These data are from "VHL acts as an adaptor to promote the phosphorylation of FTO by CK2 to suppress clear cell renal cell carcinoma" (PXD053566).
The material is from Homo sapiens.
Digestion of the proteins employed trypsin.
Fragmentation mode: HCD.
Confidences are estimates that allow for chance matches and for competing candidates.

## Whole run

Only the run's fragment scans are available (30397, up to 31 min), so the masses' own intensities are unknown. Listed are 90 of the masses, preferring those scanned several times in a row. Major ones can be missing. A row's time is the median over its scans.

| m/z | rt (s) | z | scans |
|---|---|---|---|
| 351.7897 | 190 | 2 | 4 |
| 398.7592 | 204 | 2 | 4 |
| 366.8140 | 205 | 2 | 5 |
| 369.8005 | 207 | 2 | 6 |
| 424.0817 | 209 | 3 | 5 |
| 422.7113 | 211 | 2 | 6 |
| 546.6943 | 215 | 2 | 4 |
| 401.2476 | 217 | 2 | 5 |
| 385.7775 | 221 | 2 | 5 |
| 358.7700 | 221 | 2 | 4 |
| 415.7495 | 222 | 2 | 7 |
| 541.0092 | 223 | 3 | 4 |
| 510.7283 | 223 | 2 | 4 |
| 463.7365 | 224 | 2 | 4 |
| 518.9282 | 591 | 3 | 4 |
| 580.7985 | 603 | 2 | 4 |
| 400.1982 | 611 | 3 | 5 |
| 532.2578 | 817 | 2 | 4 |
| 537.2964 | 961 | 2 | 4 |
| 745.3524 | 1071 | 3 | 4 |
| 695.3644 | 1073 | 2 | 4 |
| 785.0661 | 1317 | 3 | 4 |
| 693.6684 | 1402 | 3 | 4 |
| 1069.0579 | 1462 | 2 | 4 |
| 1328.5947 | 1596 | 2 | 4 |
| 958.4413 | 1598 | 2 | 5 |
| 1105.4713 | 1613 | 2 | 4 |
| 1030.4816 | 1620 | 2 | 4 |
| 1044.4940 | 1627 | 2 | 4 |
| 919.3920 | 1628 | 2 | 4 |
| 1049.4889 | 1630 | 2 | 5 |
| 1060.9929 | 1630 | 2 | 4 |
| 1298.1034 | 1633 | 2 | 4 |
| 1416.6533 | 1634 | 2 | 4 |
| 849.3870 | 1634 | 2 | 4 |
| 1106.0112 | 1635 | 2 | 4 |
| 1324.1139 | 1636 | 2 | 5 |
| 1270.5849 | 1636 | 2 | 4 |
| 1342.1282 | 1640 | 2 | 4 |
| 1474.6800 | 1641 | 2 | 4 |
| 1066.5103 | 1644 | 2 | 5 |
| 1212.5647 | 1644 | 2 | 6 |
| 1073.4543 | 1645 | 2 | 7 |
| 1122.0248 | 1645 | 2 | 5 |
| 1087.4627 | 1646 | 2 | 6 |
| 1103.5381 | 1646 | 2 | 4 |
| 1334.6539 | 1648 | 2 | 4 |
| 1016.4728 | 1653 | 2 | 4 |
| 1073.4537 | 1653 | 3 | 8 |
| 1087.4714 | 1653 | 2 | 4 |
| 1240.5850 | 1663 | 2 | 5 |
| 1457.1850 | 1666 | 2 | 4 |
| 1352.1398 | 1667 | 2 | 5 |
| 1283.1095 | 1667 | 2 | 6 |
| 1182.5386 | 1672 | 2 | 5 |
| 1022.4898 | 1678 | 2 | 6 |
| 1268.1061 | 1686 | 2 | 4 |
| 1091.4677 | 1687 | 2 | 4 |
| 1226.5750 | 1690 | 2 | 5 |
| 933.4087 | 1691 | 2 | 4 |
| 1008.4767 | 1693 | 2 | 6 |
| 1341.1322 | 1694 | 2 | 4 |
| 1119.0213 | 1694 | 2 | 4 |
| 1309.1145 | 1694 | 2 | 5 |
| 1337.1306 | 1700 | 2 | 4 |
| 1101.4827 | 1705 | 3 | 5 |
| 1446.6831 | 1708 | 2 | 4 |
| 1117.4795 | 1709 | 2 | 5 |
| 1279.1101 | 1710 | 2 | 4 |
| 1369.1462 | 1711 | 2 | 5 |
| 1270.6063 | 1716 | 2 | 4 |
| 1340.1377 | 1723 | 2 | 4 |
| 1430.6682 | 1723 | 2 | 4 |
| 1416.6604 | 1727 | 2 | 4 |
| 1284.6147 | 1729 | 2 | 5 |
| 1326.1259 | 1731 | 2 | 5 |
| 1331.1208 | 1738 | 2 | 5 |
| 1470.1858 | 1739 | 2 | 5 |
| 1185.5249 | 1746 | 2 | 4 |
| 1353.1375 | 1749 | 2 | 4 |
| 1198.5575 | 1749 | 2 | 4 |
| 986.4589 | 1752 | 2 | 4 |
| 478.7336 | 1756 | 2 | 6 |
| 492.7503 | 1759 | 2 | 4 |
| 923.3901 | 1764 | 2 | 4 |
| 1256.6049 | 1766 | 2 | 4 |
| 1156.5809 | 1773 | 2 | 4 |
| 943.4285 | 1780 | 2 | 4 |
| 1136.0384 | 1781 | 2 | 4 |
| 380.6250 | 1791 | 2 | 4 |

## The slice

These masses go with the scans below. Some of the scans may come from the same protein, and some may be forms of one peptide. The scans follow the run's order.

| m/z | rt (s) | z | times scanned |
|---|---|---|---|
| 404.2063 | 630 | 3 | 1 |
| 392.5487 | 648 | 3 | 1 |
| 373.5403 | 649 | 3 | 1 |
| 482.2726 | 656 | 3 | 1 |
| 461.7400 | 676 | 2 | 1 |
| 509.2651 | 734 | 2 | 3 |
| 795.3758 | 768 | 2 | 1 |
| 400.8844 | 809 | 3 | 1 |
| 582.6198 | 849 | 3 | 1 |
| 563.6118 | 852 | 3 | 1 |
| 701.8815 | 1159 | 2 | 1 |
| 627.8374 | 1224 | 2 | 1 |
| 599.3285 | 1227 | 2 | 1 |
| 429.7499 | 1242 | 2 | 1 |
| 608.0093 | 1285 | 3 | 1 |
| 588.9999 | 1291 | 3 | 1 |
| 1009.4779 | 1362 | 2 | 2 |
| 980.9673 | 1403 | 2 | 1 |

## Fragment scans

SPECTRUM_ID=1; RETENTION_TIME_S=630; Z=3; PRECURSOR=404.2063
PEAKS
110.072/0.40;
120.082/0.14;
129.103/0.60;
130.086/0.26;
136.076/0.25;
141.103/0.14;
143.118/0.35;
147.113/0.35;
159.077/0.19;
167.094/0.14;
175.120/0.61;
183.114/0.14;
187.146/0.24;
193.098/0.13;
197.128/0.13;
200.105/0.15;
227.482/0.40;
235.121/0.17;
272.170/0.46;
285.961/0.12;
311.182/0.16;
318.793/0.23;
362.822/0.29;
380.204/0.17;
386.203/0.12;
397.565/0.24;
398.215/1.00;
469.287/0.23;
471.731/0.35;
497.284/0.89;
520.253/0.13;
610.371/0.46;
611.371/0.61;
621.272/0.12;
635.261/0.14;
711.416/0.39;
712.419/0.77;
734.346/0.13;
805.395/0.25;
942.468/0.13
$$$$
Annotated peaks: nothing assigned
First choice: no peptide assigned

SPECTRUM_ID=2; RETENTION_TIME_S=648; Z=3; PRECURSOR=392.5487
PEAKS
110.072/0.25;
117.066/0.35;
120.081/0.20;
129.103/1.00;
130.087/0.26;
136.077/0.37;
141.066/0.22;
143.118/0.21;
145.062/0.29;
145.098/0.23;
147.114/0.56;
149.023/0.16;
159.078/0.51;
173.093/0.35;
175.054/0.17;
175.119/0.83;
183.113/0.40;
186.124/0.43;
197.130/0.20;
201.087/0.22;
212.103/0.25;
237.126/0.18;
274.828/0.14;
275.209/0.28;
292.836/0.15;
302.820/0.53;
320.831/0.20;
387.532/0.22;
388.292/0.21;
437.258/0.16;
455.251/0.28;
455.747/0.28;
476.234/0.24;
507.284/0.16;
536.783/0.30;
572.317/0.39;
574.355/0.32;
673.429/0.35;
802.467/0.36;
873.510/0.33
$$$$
Annotated peaks: 147.11 y1 +K; 275.21 y2 +K; 388.29 y3 +L; 574.36 y4 +E(cam); 673.43 y5 +V; 802.47 y6 +E; 873.51 y7 +A; 437.26 y7^2+; 145.06 b2 +GS; 129.10 y1-18; 130.09 y1-17; 507.28 y9-18^2+; 117.07 a2
First choice: GSGTAEVE(cam)LKK
Confidence: 90%

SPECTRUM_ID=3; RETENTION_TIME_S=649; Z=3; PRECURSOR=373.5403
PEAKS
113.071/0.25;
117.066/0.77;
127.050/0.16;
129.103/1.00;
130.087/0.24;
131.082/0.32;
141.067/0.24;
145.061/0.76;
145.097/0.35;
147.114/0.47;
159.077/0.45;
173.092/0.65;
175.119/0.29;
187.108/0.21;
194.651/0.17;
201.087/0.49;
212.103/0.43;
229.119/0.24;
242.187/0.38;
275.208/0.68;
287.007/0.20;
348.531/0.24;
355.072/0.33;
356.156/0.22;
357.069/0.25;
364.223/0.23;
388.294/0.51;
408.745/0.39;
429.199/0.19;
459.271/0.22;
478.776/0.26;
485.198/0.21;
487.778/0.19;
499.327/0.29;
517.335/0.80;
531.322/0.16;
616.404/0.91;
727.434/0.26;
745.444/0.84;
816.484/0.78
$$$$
Against scan 2, this peptide measures about 57.03 Da lighter. Recurring here: scan 2's b2, y1, y2 and y3. Moved by the same mass, divided by the ion's charge: scan 2's y4 to 517.34, y5 to 616.40, y6 to 745.44, y7 to 816.48, y7^2+ to 408.75.
Annotated peaks: 147.11 y1 +K; 275.21 y2 +K; 388.29 y3 +L; 194.65 y3^2+; 517.34 y4 +E; 616.40 y5 +V; 745.44 y6 +E; 816.48 y7 +A; 408.75 y7^2+; 459.27 y8^2+ +T; 487.78 y9^2+ +G; 145.06 b2 +GS; 129.10 y1-18; 130.09 y1-17; 499.33 y4-18; 727.43 y6-18; 364.22 y6-18^2+; 478.78 y9-18^2+; 127.05 b2-18; 356.16 b5-18; 485.20 b6-18; 117.07 a2; 131.08 int. GT-28; 141.07 int. GT-18; 145.10 int. TA-28; 159.08 int. GT; 173.09 int. TA; 201.09 int. AE; 229.12 int. EV; 242.19 int. LK; 429.20 int. AEVE
First choice: GSGTAEVELKK
Confidence: 99%

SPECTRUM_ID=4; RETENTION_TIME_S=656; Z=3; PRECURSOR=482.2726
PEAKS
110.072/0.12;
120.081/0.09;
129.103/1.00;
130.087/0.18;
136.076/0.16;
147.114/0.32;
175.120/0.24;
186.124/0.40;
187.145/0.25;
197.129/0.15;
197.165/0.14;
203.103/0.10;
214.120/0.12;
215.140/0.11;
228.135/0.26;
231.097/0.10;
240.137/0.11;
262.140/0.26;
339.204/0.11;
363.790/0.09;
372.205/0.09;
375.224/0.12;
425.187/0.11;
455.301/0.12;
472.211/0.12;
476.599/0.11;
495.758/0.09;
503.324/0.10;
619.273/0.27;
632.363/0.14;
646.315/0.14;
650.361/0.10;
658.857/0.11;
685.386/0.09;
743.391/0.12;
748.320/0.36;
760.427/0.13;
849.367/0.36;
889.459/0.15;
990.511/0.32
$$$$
Annotated peaks: 147.11 y1 +K; 262.14 y2 +D; 375.22 y3 +I; 503.32 y4 +K; 632.36 y5 +E; 760.43 y6 +Q; 889.46 y7 +E; 990.51 y8 +T; 495.76 y8^2+; 658.86 y11^2+ +LNV; 455.30 b4; 685.39 b6 +TE; 129.10 y1-18; 130.09 y1-17; 743.39 y6-17; 372.21 y6-17^2+; 339.20 b3-17; 476.60 prec-17^3+
First choice: KLNVTEQEKIDK
Confidence: 99%

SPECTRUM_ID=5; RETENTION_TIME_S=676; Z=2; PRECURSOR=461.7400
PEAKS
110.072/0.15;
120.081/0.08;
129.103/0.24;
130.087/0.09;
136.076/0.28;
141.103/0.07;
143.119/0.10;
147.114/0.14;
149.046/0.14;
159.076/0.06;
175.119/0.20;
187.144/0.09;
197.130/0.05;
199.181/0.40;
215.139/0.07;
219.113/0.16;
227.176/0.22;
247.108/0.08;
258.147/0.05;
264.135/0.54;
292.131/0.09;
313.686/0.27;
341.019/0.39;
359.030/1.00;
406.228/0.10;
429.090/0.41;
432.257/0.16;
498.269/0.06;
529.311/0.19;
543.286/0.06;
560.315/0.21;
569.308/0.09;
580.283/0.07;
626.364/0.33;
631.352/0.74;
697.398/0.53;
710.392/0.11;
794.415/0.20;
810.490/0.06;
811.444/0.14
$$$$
Annotated peaks: 175.12 y1 +R; 432.26 y4 +GIS; 560.32 y5 +Q; 631.35 y6 +A; 794.42 y7 +Y; 292.13 b2 +(cam)-AY; 543.29 y5-17; 264.14 a2; 258.15 int. GIS; 136.08 Imm-Y
First choice: (cam)-AYAQGISR
Confidence: 85%

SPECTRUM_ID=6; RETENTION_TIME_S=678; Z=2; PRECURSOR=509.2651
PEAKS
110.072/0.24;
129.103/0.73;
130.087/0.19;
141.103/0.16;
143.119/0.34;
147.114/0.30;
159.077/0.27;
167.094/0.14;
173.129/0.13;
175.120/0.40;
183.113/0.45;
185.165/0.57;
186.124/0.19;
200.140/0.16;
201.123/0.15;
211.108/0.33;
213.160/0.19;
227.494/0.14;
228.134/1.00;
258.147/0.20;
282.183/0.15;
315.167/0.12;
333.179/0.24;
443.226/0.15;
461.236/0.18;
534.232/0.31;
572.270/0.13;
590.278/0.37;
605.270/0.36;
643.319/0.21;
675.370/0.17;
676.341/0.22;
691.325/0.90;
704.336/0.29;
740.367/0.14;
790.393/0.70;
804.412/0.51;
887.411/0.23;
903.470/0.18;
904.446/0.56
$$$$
Annotated peaks: 147.11 y1 +K; 333.18 y2 +E(cam); 461.24 y3 +Q; 590.28 y4 +E; 691.33 y5 +T; 790.39 y6 +V; 904.45 y7 +N; 228.13 b2 +LN; 129.10 y1-18; 130.09 y1-17; 315.17 y2-18; 443.23 y3-18; 572.27 y4-18; 887.41 y7-17; 211.11 b2-17; 200.14 a2; 173.13 int. VT-28; 183.11 int. VT-18; 201.12 int. VT
First choice: LNVTEQE(cam)K
Confidence: 75%

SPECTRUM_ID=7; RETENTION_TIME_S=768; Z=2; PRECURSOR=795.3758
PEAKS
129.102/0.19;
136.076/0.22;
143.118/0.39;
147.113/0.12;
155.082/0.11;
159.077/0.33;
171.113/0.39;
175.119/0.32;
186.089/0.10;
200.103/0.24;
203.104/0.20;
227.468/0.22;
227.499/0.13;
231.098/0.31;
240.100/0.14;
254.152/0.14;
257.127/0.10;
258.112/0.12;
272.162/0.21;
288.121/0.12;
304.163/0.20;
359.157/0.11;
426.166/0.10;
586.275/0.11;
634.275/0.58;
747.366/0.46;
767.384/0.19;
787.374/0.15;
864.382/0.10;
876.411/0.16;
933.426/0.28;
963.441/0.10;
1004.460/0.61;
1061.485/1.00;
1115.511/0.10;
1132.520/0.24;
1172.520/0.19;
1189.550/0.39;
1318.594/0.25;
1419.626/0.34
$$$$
Annotated peaks: 175.12 y1 +R; 304.16 y2 +E; 634.28 y5 +SNE; 747.37 y6 +L; 933.43 y7 +E(cam); 1004.46 y8 +A; 1061.49 y9 +G; 1189.55 y10 +Q; 1318.59 y11 +E; 1419.63 y12 +T; 171.11 b2 +AV; 272.16 b3 +T; 586.28 b6 +EQG; 1172.52 y10-17; 254.15 b3-18; 143.12 a2; 186.09 int. QG; 203.10 int. TE-28; 231.10 int. TE; 257.13 int. QGA; 359.16 int. TEQ
First choice: AVTEQGAE(cam)LSNEER
Confidence: 75%

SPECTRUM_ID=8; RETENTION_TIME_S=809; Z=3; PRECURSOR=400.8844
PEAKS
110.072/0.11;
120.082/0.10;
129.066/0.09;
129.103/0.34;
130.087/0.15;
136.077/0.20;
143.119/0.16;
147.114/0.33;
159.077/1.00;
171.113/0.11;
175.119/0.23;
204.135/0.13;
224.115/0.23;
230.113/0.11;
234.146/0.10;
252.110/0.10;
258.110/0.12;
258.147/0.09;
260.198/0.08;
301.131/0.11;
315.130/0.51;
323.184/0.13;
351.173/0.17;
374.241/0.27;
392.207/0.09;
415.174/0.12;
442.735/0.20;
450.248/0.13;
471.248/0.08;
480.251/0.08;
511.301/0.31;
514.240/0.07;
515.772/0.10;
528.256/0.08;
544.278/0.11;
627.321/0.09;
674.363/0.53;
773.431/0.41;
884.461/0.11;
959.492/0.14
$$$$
Annotated peaks: 147.11 y1 +K; 260.20 y2 +L; 374.24 y3 +N; 511.30 y4 +H; 674.36 y5 +Y; 773.43 y6 +V; 959.49 y7 +E(cam); 480.25 y7^2+; 515.77 y8^2+ +A; 544.28 y9^2+ +G; 171.11 b2 +IG; 129.10 y1-18; 130.09 y1-17; 471.25 y7-18^2+; 143.12 a2; 129.07 int. GA; 224.12 int. HN-28; 230.11 int. AE(cam)-28; 252.11 int. HN; 258.11 int. AE(cam); 301.13 int. YH; 315.13 int. GAE(cam); 415.17 int. YHN; 514.24 int. VYHN; 528.26 int. YHNL; 110.07 Imm-H; 136.08 Imm-Y
First choice: IGAE(cam)VYHNLK
Confidence: 85%

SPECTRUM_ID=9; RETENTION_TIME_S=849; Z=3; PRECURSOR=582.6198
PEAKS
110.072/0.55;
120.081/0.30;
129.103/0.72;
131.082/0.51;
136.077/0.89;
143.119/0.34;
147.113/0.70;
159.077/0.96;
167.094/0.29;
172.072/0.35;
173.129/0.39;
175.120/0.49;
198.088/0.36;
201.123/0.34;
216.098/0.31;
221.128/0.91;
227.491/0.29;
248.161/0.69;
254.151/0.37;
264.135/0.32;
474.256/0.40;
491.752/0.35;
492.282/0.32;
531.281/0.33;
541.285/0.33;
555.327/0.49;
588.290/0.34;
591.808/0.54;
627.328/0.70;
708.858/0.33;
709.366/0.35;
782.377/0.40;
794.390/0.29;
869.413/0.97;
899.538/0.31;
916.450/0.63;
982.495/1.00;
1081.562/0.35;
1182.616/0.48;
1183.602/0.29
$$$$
Annotated peaks: 147.11 y1 +K; 248.16 y2 +T; 474.26 y4 +PE; 782.38 y6 +H(cam)N; 869.41 y7 +S; 982.50 y8 +I; 491.75 y8^2+; 1081.56 y9 +V; 541.29 y9^2+; 1182.62 y10 +T; 591.81 y10^2+; 627.33 y11^2+ +A; 708.86 y12^2+ +Y; 794.39 y14^2+ +GN; 159.08 b2 +AS; 216.10 b3 +G; 129.10 y1-18; 198.09 b3-18; 131.08 a2; 172.07 int. GN; 173.13 int. TV-28; 201.12 int. TV; 110.07 Imm-H; 136.08 Imm-Y; 709.37 y12^2+ M+1
First choice: ASGNYATVISH(cam)NPETK
Confidence: 70%

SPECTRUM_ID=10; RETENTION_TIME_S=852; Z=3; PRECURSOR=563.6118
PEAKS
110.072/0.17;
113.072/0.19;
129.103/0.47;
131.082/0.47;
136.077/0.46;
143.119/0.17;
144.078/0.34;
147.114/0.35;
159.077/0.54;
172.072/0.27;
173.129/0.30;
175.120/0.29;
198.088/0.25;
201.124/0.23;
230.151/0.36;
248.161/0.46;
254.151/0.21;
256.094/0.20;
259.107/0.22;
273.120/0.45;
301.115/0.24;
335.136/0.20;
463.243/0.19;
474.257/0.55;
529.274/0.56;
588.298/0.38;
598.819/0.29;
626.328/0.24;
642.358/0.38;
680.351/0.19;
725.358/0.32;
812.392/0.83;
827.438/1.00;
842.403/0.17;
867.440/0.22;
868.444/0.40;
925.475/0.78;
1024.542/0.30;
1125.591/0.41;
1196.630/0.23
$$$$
Annotated peaks: 147.11 y1 +K; 248.16 y2 +T; 474.26 y4 +PE; 588.30 y5 +N; 725.36 y6 +H; 812.39 y7 +S; 925.48 y8 +I; 463.24 y8^2+; 1024.54 y9 +V; 1125.59 y10 +T; 1196.63 y11 +A; 598.82 y11^2+; 680.35 y12^2+ +Y; 159.08 b2 +AS; 129.10 y1-18; 230.15 y2-18; 198.09 b3-18; 131.08 a2; 144.08 int. GN-28; 172.07 int. GN; 173.13 int. TV-28; 201.12 int. TV; 335.14 int. GNY; 110.07 Imm-H; 136.08 Imm-Y
First choice: ASGNYATVISHNPETK
Confidence: 99%

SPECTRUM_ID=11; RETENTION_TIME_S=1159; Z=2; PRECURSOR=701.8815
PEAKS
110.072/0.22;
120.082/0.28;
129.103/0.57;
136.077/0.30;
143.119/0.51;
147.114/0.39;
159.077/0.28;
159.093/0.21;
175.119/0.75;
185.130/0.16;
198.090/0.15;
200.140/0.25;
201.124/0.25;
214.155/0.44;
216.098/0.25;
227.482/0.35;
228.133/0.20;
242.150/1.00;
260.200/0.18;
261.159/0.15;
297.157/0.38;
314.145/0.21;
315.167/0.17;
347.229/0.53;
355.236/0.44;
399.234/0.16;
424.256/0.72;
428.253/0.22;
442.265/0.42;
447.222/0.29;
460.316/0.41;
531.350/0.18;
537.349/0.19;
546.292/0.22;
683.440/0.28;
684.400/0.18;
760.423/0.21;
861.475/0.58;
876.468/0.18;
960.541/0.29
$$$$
Annotated peaks: 147.11 y1 +K; 261.16 y2 +N; 447.22 y3 +E(cam); 546.29 y4 +V; 760.42 y6 +TL; 861.48 y7 +T; 960.54 y8 +V; 228.13 b3 +AGV; 129.10 y1-18; 200.14 a3
First choice: AGVNTVTTLVE(cam)NK
Confidence: 90%

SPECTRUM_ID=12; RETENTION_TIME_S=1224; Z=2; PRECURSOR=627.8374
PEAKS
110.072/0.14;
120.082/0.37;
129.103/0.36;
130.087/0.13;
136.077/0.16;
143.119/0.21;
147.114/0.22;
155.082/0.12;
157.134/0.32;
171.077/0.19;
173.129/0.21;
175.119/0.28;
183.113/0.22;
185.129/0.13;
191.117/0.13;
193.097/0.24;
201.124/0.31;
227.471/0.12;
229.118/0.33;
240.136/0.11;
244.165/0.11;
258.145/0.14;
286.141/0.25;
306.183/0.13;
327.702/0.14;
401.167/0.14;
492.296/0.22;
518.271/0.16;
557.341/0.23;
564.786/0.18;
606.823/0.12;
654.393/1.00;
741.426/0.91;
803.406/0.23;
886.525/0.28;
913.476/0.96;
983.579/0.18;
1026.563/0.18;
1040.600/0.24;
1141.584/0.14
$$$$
Annotated peaks: 175.12 y1 +R; 557.34 y5; 654.39 y6 +P; 327.70 y6^2+; 741.43 y7 +S; 913.48 y8 +D(cam); 1026.56 y9 +I; 1141.58 y10 +D; 229.12 b2 +LD; 201.12 a2; 258.15 int. ID(cam)-28; 286.14 int. ID(cam); 401.17 int. DID(cam)
First choice: LDID(cam)SPPITAR
Confidence: 90%

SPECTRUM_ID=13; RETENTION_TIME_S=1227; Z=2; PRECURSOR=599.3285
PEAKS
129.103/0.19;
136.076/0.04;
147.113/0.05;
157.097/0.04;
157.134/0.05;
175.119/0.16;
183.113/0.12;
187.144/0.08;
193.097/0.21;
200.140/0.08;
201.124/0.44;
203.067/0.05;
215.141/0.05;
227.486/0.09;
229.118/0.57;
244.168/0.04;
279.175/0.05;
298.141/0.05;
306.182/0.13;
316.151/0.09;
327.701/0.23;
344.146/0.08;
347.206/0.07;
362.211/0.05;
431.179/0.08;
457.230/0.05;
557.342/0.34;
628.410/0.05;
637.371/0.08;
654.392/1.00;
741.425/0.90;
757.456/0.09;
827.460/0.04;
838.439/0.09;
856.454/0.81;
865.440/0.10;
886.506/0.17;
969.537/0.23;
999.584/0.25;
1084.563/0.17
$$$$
Against scan 12, the neutral mass is about 57.02 Da lighter. Shared peaks include scan 12's b2, y1, y5, y6, y6^2+ and y7. Moved by the same mass: scan 12's y8 to 856.45, y9 to 969.54, y10 to 1084.56.
Annotated peaks: 175.12 y1 +R; 347.21 y3 +TA; 557.34 y5 +PI; 279.18 y5^2+; 654.39 y6 +P; 327.70 y6^2+; 741.43 y7 +S; 856.45 y8 +D; 969.54 y9 +I; 1084.56 y10 +D; 229.12 b2 +LD; 457.23 b4 +ID; 637.37 y6-17; 362.21 y7-18^2+; 838.44 y8-18; 201.12 a2; 187.14 int. IT-28; 203.07 int. DS; 215.14 int. IT; 298.14 int. IDS-18; 316.15 int. IDS; 344.15 int. DID; 431.18 int. DIDS
First choice: LDIDSPPITAR
Confidence: 99%

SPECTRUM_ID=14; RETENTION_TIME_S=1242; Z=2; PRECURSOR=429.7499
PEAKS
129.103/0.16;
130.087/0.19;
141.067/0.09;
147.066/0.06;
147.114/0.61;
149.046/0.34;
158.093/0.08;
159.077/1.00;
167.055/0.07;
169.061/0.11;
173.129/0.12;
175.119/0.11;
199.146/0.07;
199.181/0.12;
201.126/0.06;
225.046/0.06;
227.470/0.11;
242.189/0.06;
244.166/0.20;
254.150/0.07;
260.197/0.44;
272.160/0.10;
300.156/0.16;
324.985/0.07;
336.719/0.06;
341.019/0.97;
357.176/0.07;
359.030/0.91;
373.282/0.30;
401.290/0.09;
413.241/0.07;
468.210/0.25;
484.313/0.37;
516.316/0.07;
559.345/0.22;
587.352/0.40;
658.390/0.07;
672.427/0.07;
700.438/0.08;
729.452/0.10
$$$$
Annotated peaks: 147.11 y1 +K; 260.20 y2 +L; 373.28 y3 +L; 559.35 y4 +E(cam); 672.43 y5 +L; 336.72 y5^2+; 729.45 y6 +G; 300.16 b3 +EGL; 129.10 y1-18; 130.09 y1-17; 242.19 y2-18; 169.06 b2-18; 468.21 b4-18; 159.08 a2; 272.16 a3; 357.18 int. GLE(cam); 413.24 int. LE(cam)L
First choice: EGLE(cam)LLK
Confidence: 75%

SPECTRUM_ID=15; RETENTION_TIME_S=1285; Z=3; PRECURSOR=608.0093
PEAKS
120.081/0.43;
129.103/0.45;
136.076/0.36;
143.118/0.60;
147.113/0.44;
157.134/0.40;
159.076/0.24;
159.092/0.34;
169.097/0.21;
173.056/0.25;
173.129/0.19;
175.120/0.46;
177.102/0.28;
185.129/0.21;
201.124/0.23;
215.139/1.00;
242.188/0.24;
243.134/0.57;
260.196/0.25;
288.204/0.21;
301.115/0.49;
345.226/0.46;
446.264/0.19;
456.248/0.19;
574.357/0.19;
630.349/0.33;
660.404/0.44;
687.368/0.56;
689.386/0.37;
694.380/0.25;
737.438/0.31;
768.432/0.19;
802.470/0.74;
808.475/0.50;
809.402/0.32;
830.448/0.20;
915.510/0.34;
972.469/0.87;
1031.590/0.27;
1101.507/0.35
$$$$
Annotated peaks: 147.11 y1 +K; 687.37 y6; 737.44 b8; 808.48 b9 +A; 129.10 y1-18; 169.10 b2-17
First choice: KGVNLPGAAVDLPAVSE(cam)K
Confidence: 25%
Other possibilities: KGVNLPGAAVD(cam)LPAVSEK (15%)

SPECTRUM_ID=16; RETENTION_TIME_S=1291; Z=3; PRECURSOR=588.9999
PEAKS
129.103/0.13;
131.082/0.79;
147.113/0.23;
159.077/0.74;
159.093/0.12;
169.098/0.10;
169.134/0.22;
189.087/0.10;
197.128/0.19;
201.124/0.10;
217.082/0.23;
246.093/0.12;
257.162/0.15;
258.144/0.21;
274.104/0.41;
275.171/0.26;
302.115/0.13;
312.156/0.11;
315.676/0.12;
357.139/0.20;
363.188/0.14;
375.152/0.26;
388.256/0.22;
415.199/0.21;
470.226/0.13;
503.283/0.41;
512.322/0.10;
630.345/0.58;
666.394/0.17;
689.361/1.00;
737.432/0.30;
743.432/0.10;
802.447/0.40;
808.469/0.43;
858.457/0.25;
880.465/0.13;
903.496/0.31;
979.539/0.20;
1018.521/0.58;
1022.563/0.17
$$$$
Annotated peaks: 147.11 y1 +K; 363.19 y3 +SE; 630.35 y6 +PAV; 315.68 y6^2+; 743.43 y7 +L; 858.46 y8 +D; 512.32 b5; 666.39 b7 +PG; 737.43 b8 +A; 808.47 b9 +A; 1022.56 b11 +VD; 129.10 y1-18; 258.14 y2-18; 169.10 b2-17
First choice: KGVNLPGAAVDLPAVSEK
Confidence: 99%
Likely interfering peptide: SADTLWDIQK (2+, m/z 588.80): 159.08 b2; 274.10 b3; 275.17 y2; 375.15 b4; 388.26 y3; 503.28 y4; 689.36 y5; 802.45 y6; 903.50 y7; 1018.52 y8

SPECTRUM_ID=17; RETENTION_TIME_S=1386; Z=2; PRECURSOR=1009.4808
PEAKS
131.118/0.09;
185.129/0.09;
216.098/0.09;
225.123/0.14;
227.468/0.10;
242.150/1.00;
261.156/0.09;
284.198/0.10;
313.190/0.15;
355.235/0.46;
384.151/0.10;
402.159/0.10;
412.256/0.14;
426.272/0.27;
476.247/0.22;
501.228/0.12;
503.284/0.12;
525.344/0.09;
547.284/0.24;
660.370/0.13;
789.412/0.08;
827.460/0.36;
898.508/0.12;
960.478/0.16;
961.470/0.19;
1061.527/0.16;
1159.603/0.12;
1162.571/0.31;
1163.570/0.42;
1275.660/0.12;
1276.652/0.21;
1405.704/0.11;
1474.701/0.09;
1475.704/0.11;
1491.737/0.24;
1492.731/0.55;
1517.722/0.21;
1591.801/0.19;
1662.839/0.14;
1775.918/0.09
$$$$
Annotated peaks: 261.16 y2 +NK; 503.28 y4 +LE; 827.46 y7 +PNI; 898.51 y8 +A; 1159.60 y11 +GGF; 1517.72 y14 +GD(cam)E; 402.16 b4; 501.23 b5 +V; 384.15 b4-18
First choice: DATNVGD(cam)EGGFAPNILENK
Confidence: 25%
Other possibilities: DATNVGDE(cam)GGFAPNILENK (15%)

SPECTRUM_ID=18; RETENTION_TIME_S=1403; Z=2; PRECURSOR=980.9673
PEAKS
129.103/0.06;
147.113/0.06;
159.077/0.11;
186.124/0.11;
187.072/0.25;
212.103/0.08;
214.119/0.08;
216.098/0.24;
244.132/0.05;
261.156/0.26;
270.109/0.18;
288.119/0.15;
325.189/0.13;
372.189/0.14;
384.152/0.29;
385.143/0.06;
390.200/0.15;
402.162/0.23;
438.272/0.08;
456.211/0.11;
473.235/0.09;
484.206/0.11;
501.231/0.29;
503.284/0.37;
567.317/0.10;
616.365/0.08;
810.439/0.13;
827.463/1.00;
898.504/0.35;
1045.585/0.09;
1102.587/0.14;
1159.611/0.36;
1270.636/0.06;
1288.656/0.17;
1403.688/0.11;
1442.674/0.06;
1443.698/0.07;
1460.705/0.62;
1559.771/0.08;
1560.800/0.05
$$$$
Annotated peaks: 147.11 y1 +K; 261.16 y2 +N; 390.20 y3 +E; 503.28 y4 +L; 616.37 y5 +I; 827.46 y7 +PN; 898.50 y8 +A; 1102.59 y10 +GF; 1159.61 y11 +G; 1288.66 y12 +E; 1403.69 y13 +D; 1460.71 y14 +G; 1559.77 y15 +V; 187.07 b2 +DA; 288.12 b3 +T; 402.16 b4 +N; 501.23 b5 +V; 129.10 y1-18; 244.13 y2-17; 372.19 y3-18; 810.44 y7-17; 1270.64 y12-18; 270.11 b3-18; 384.15 b4-18; 484.21 b5-17; 159.08 a2; 473.24 a5; 186.12 int. NV-28; 212.10 int. PN; 214.12 int. NV; 216.10 int. TN; 325.19 int. PNI; 438.27 int. PNIL; 567.32 int. PNILE
First choice: DATNVGDEGGFAPNILENK
Confidence: 99%

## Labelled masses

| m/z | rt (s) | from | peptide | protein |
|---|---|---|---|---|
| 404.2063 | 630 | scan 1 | unknown | - |
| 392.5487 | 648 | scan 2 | GSGTAEVE(cam)LKK | PKM |
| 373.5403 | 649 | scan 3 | GSGTAEVELKK | PKM |
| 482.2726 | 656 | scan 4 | KLNVTEQEKIDK | ENO1 |
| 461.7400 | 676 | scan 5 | (cam)-AYAQGISR | CS |
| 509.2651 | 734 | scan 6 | LNVTEQE(cam)K (uncertain) | ENO1, if the peptide is right |
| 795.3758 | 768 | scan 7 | AVTEQGAE(cam)LSNEER (uncertain) | YWHAQ, if the peptide is right |
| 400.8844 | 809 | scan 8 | IGAE(cam)VYHNLK | ENO1 |
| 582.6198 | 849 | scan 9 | ASGNYATVISH(cam)NPETK (uncertain) | RPL8, if the peptide is right |
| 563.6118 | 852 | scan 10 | ASGNYATVISHNPETK | RPL8 |
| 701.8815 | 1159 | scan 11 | AGVNTVTTLVE(cam)NK | RPL7A |
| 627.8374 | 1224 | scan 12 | LDID(cam)SPPITAR | PKM |
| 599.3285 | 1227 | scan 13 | LDIDSPPITAR | PKM |
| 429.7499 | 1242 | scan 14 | EGLE(cam)LLK (uncertain) | ENO1 (or a close relative), if the peptide is right |
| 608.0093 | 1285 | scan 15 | KGVNLPGAAVDLPAVSE(cam)K (only a guess) | PKM, if the peptide is right |
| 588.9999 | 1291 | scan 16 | KGVNLPGAAVDLPAVSEK | PKM |
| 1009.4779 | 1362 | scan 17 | DATNVGD(cam)EGGFAPNILENK (only a guess) | ENO1, if the peptide is right |
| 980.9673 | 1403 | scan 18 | DATNVGDEGGFAPNILENK | ENO1 |

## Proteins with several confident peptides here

- Scans 2, 3, 12, 13 and 16: 3 peptides of Pyruvate kinase PKM (PKM, P14618). These scans cover residues 33-43, 126-136 and 207-224 of its 531 residues. Scan 15 may belong here too.
- Scans 4, 8 and 18: 3 peptides of Alpha-enolase (ENO1, P06733). These scans cover residues 81-92, 184-193 and 203-221 of its 434 residues. Scans 6, 14 and 17 may belong here too.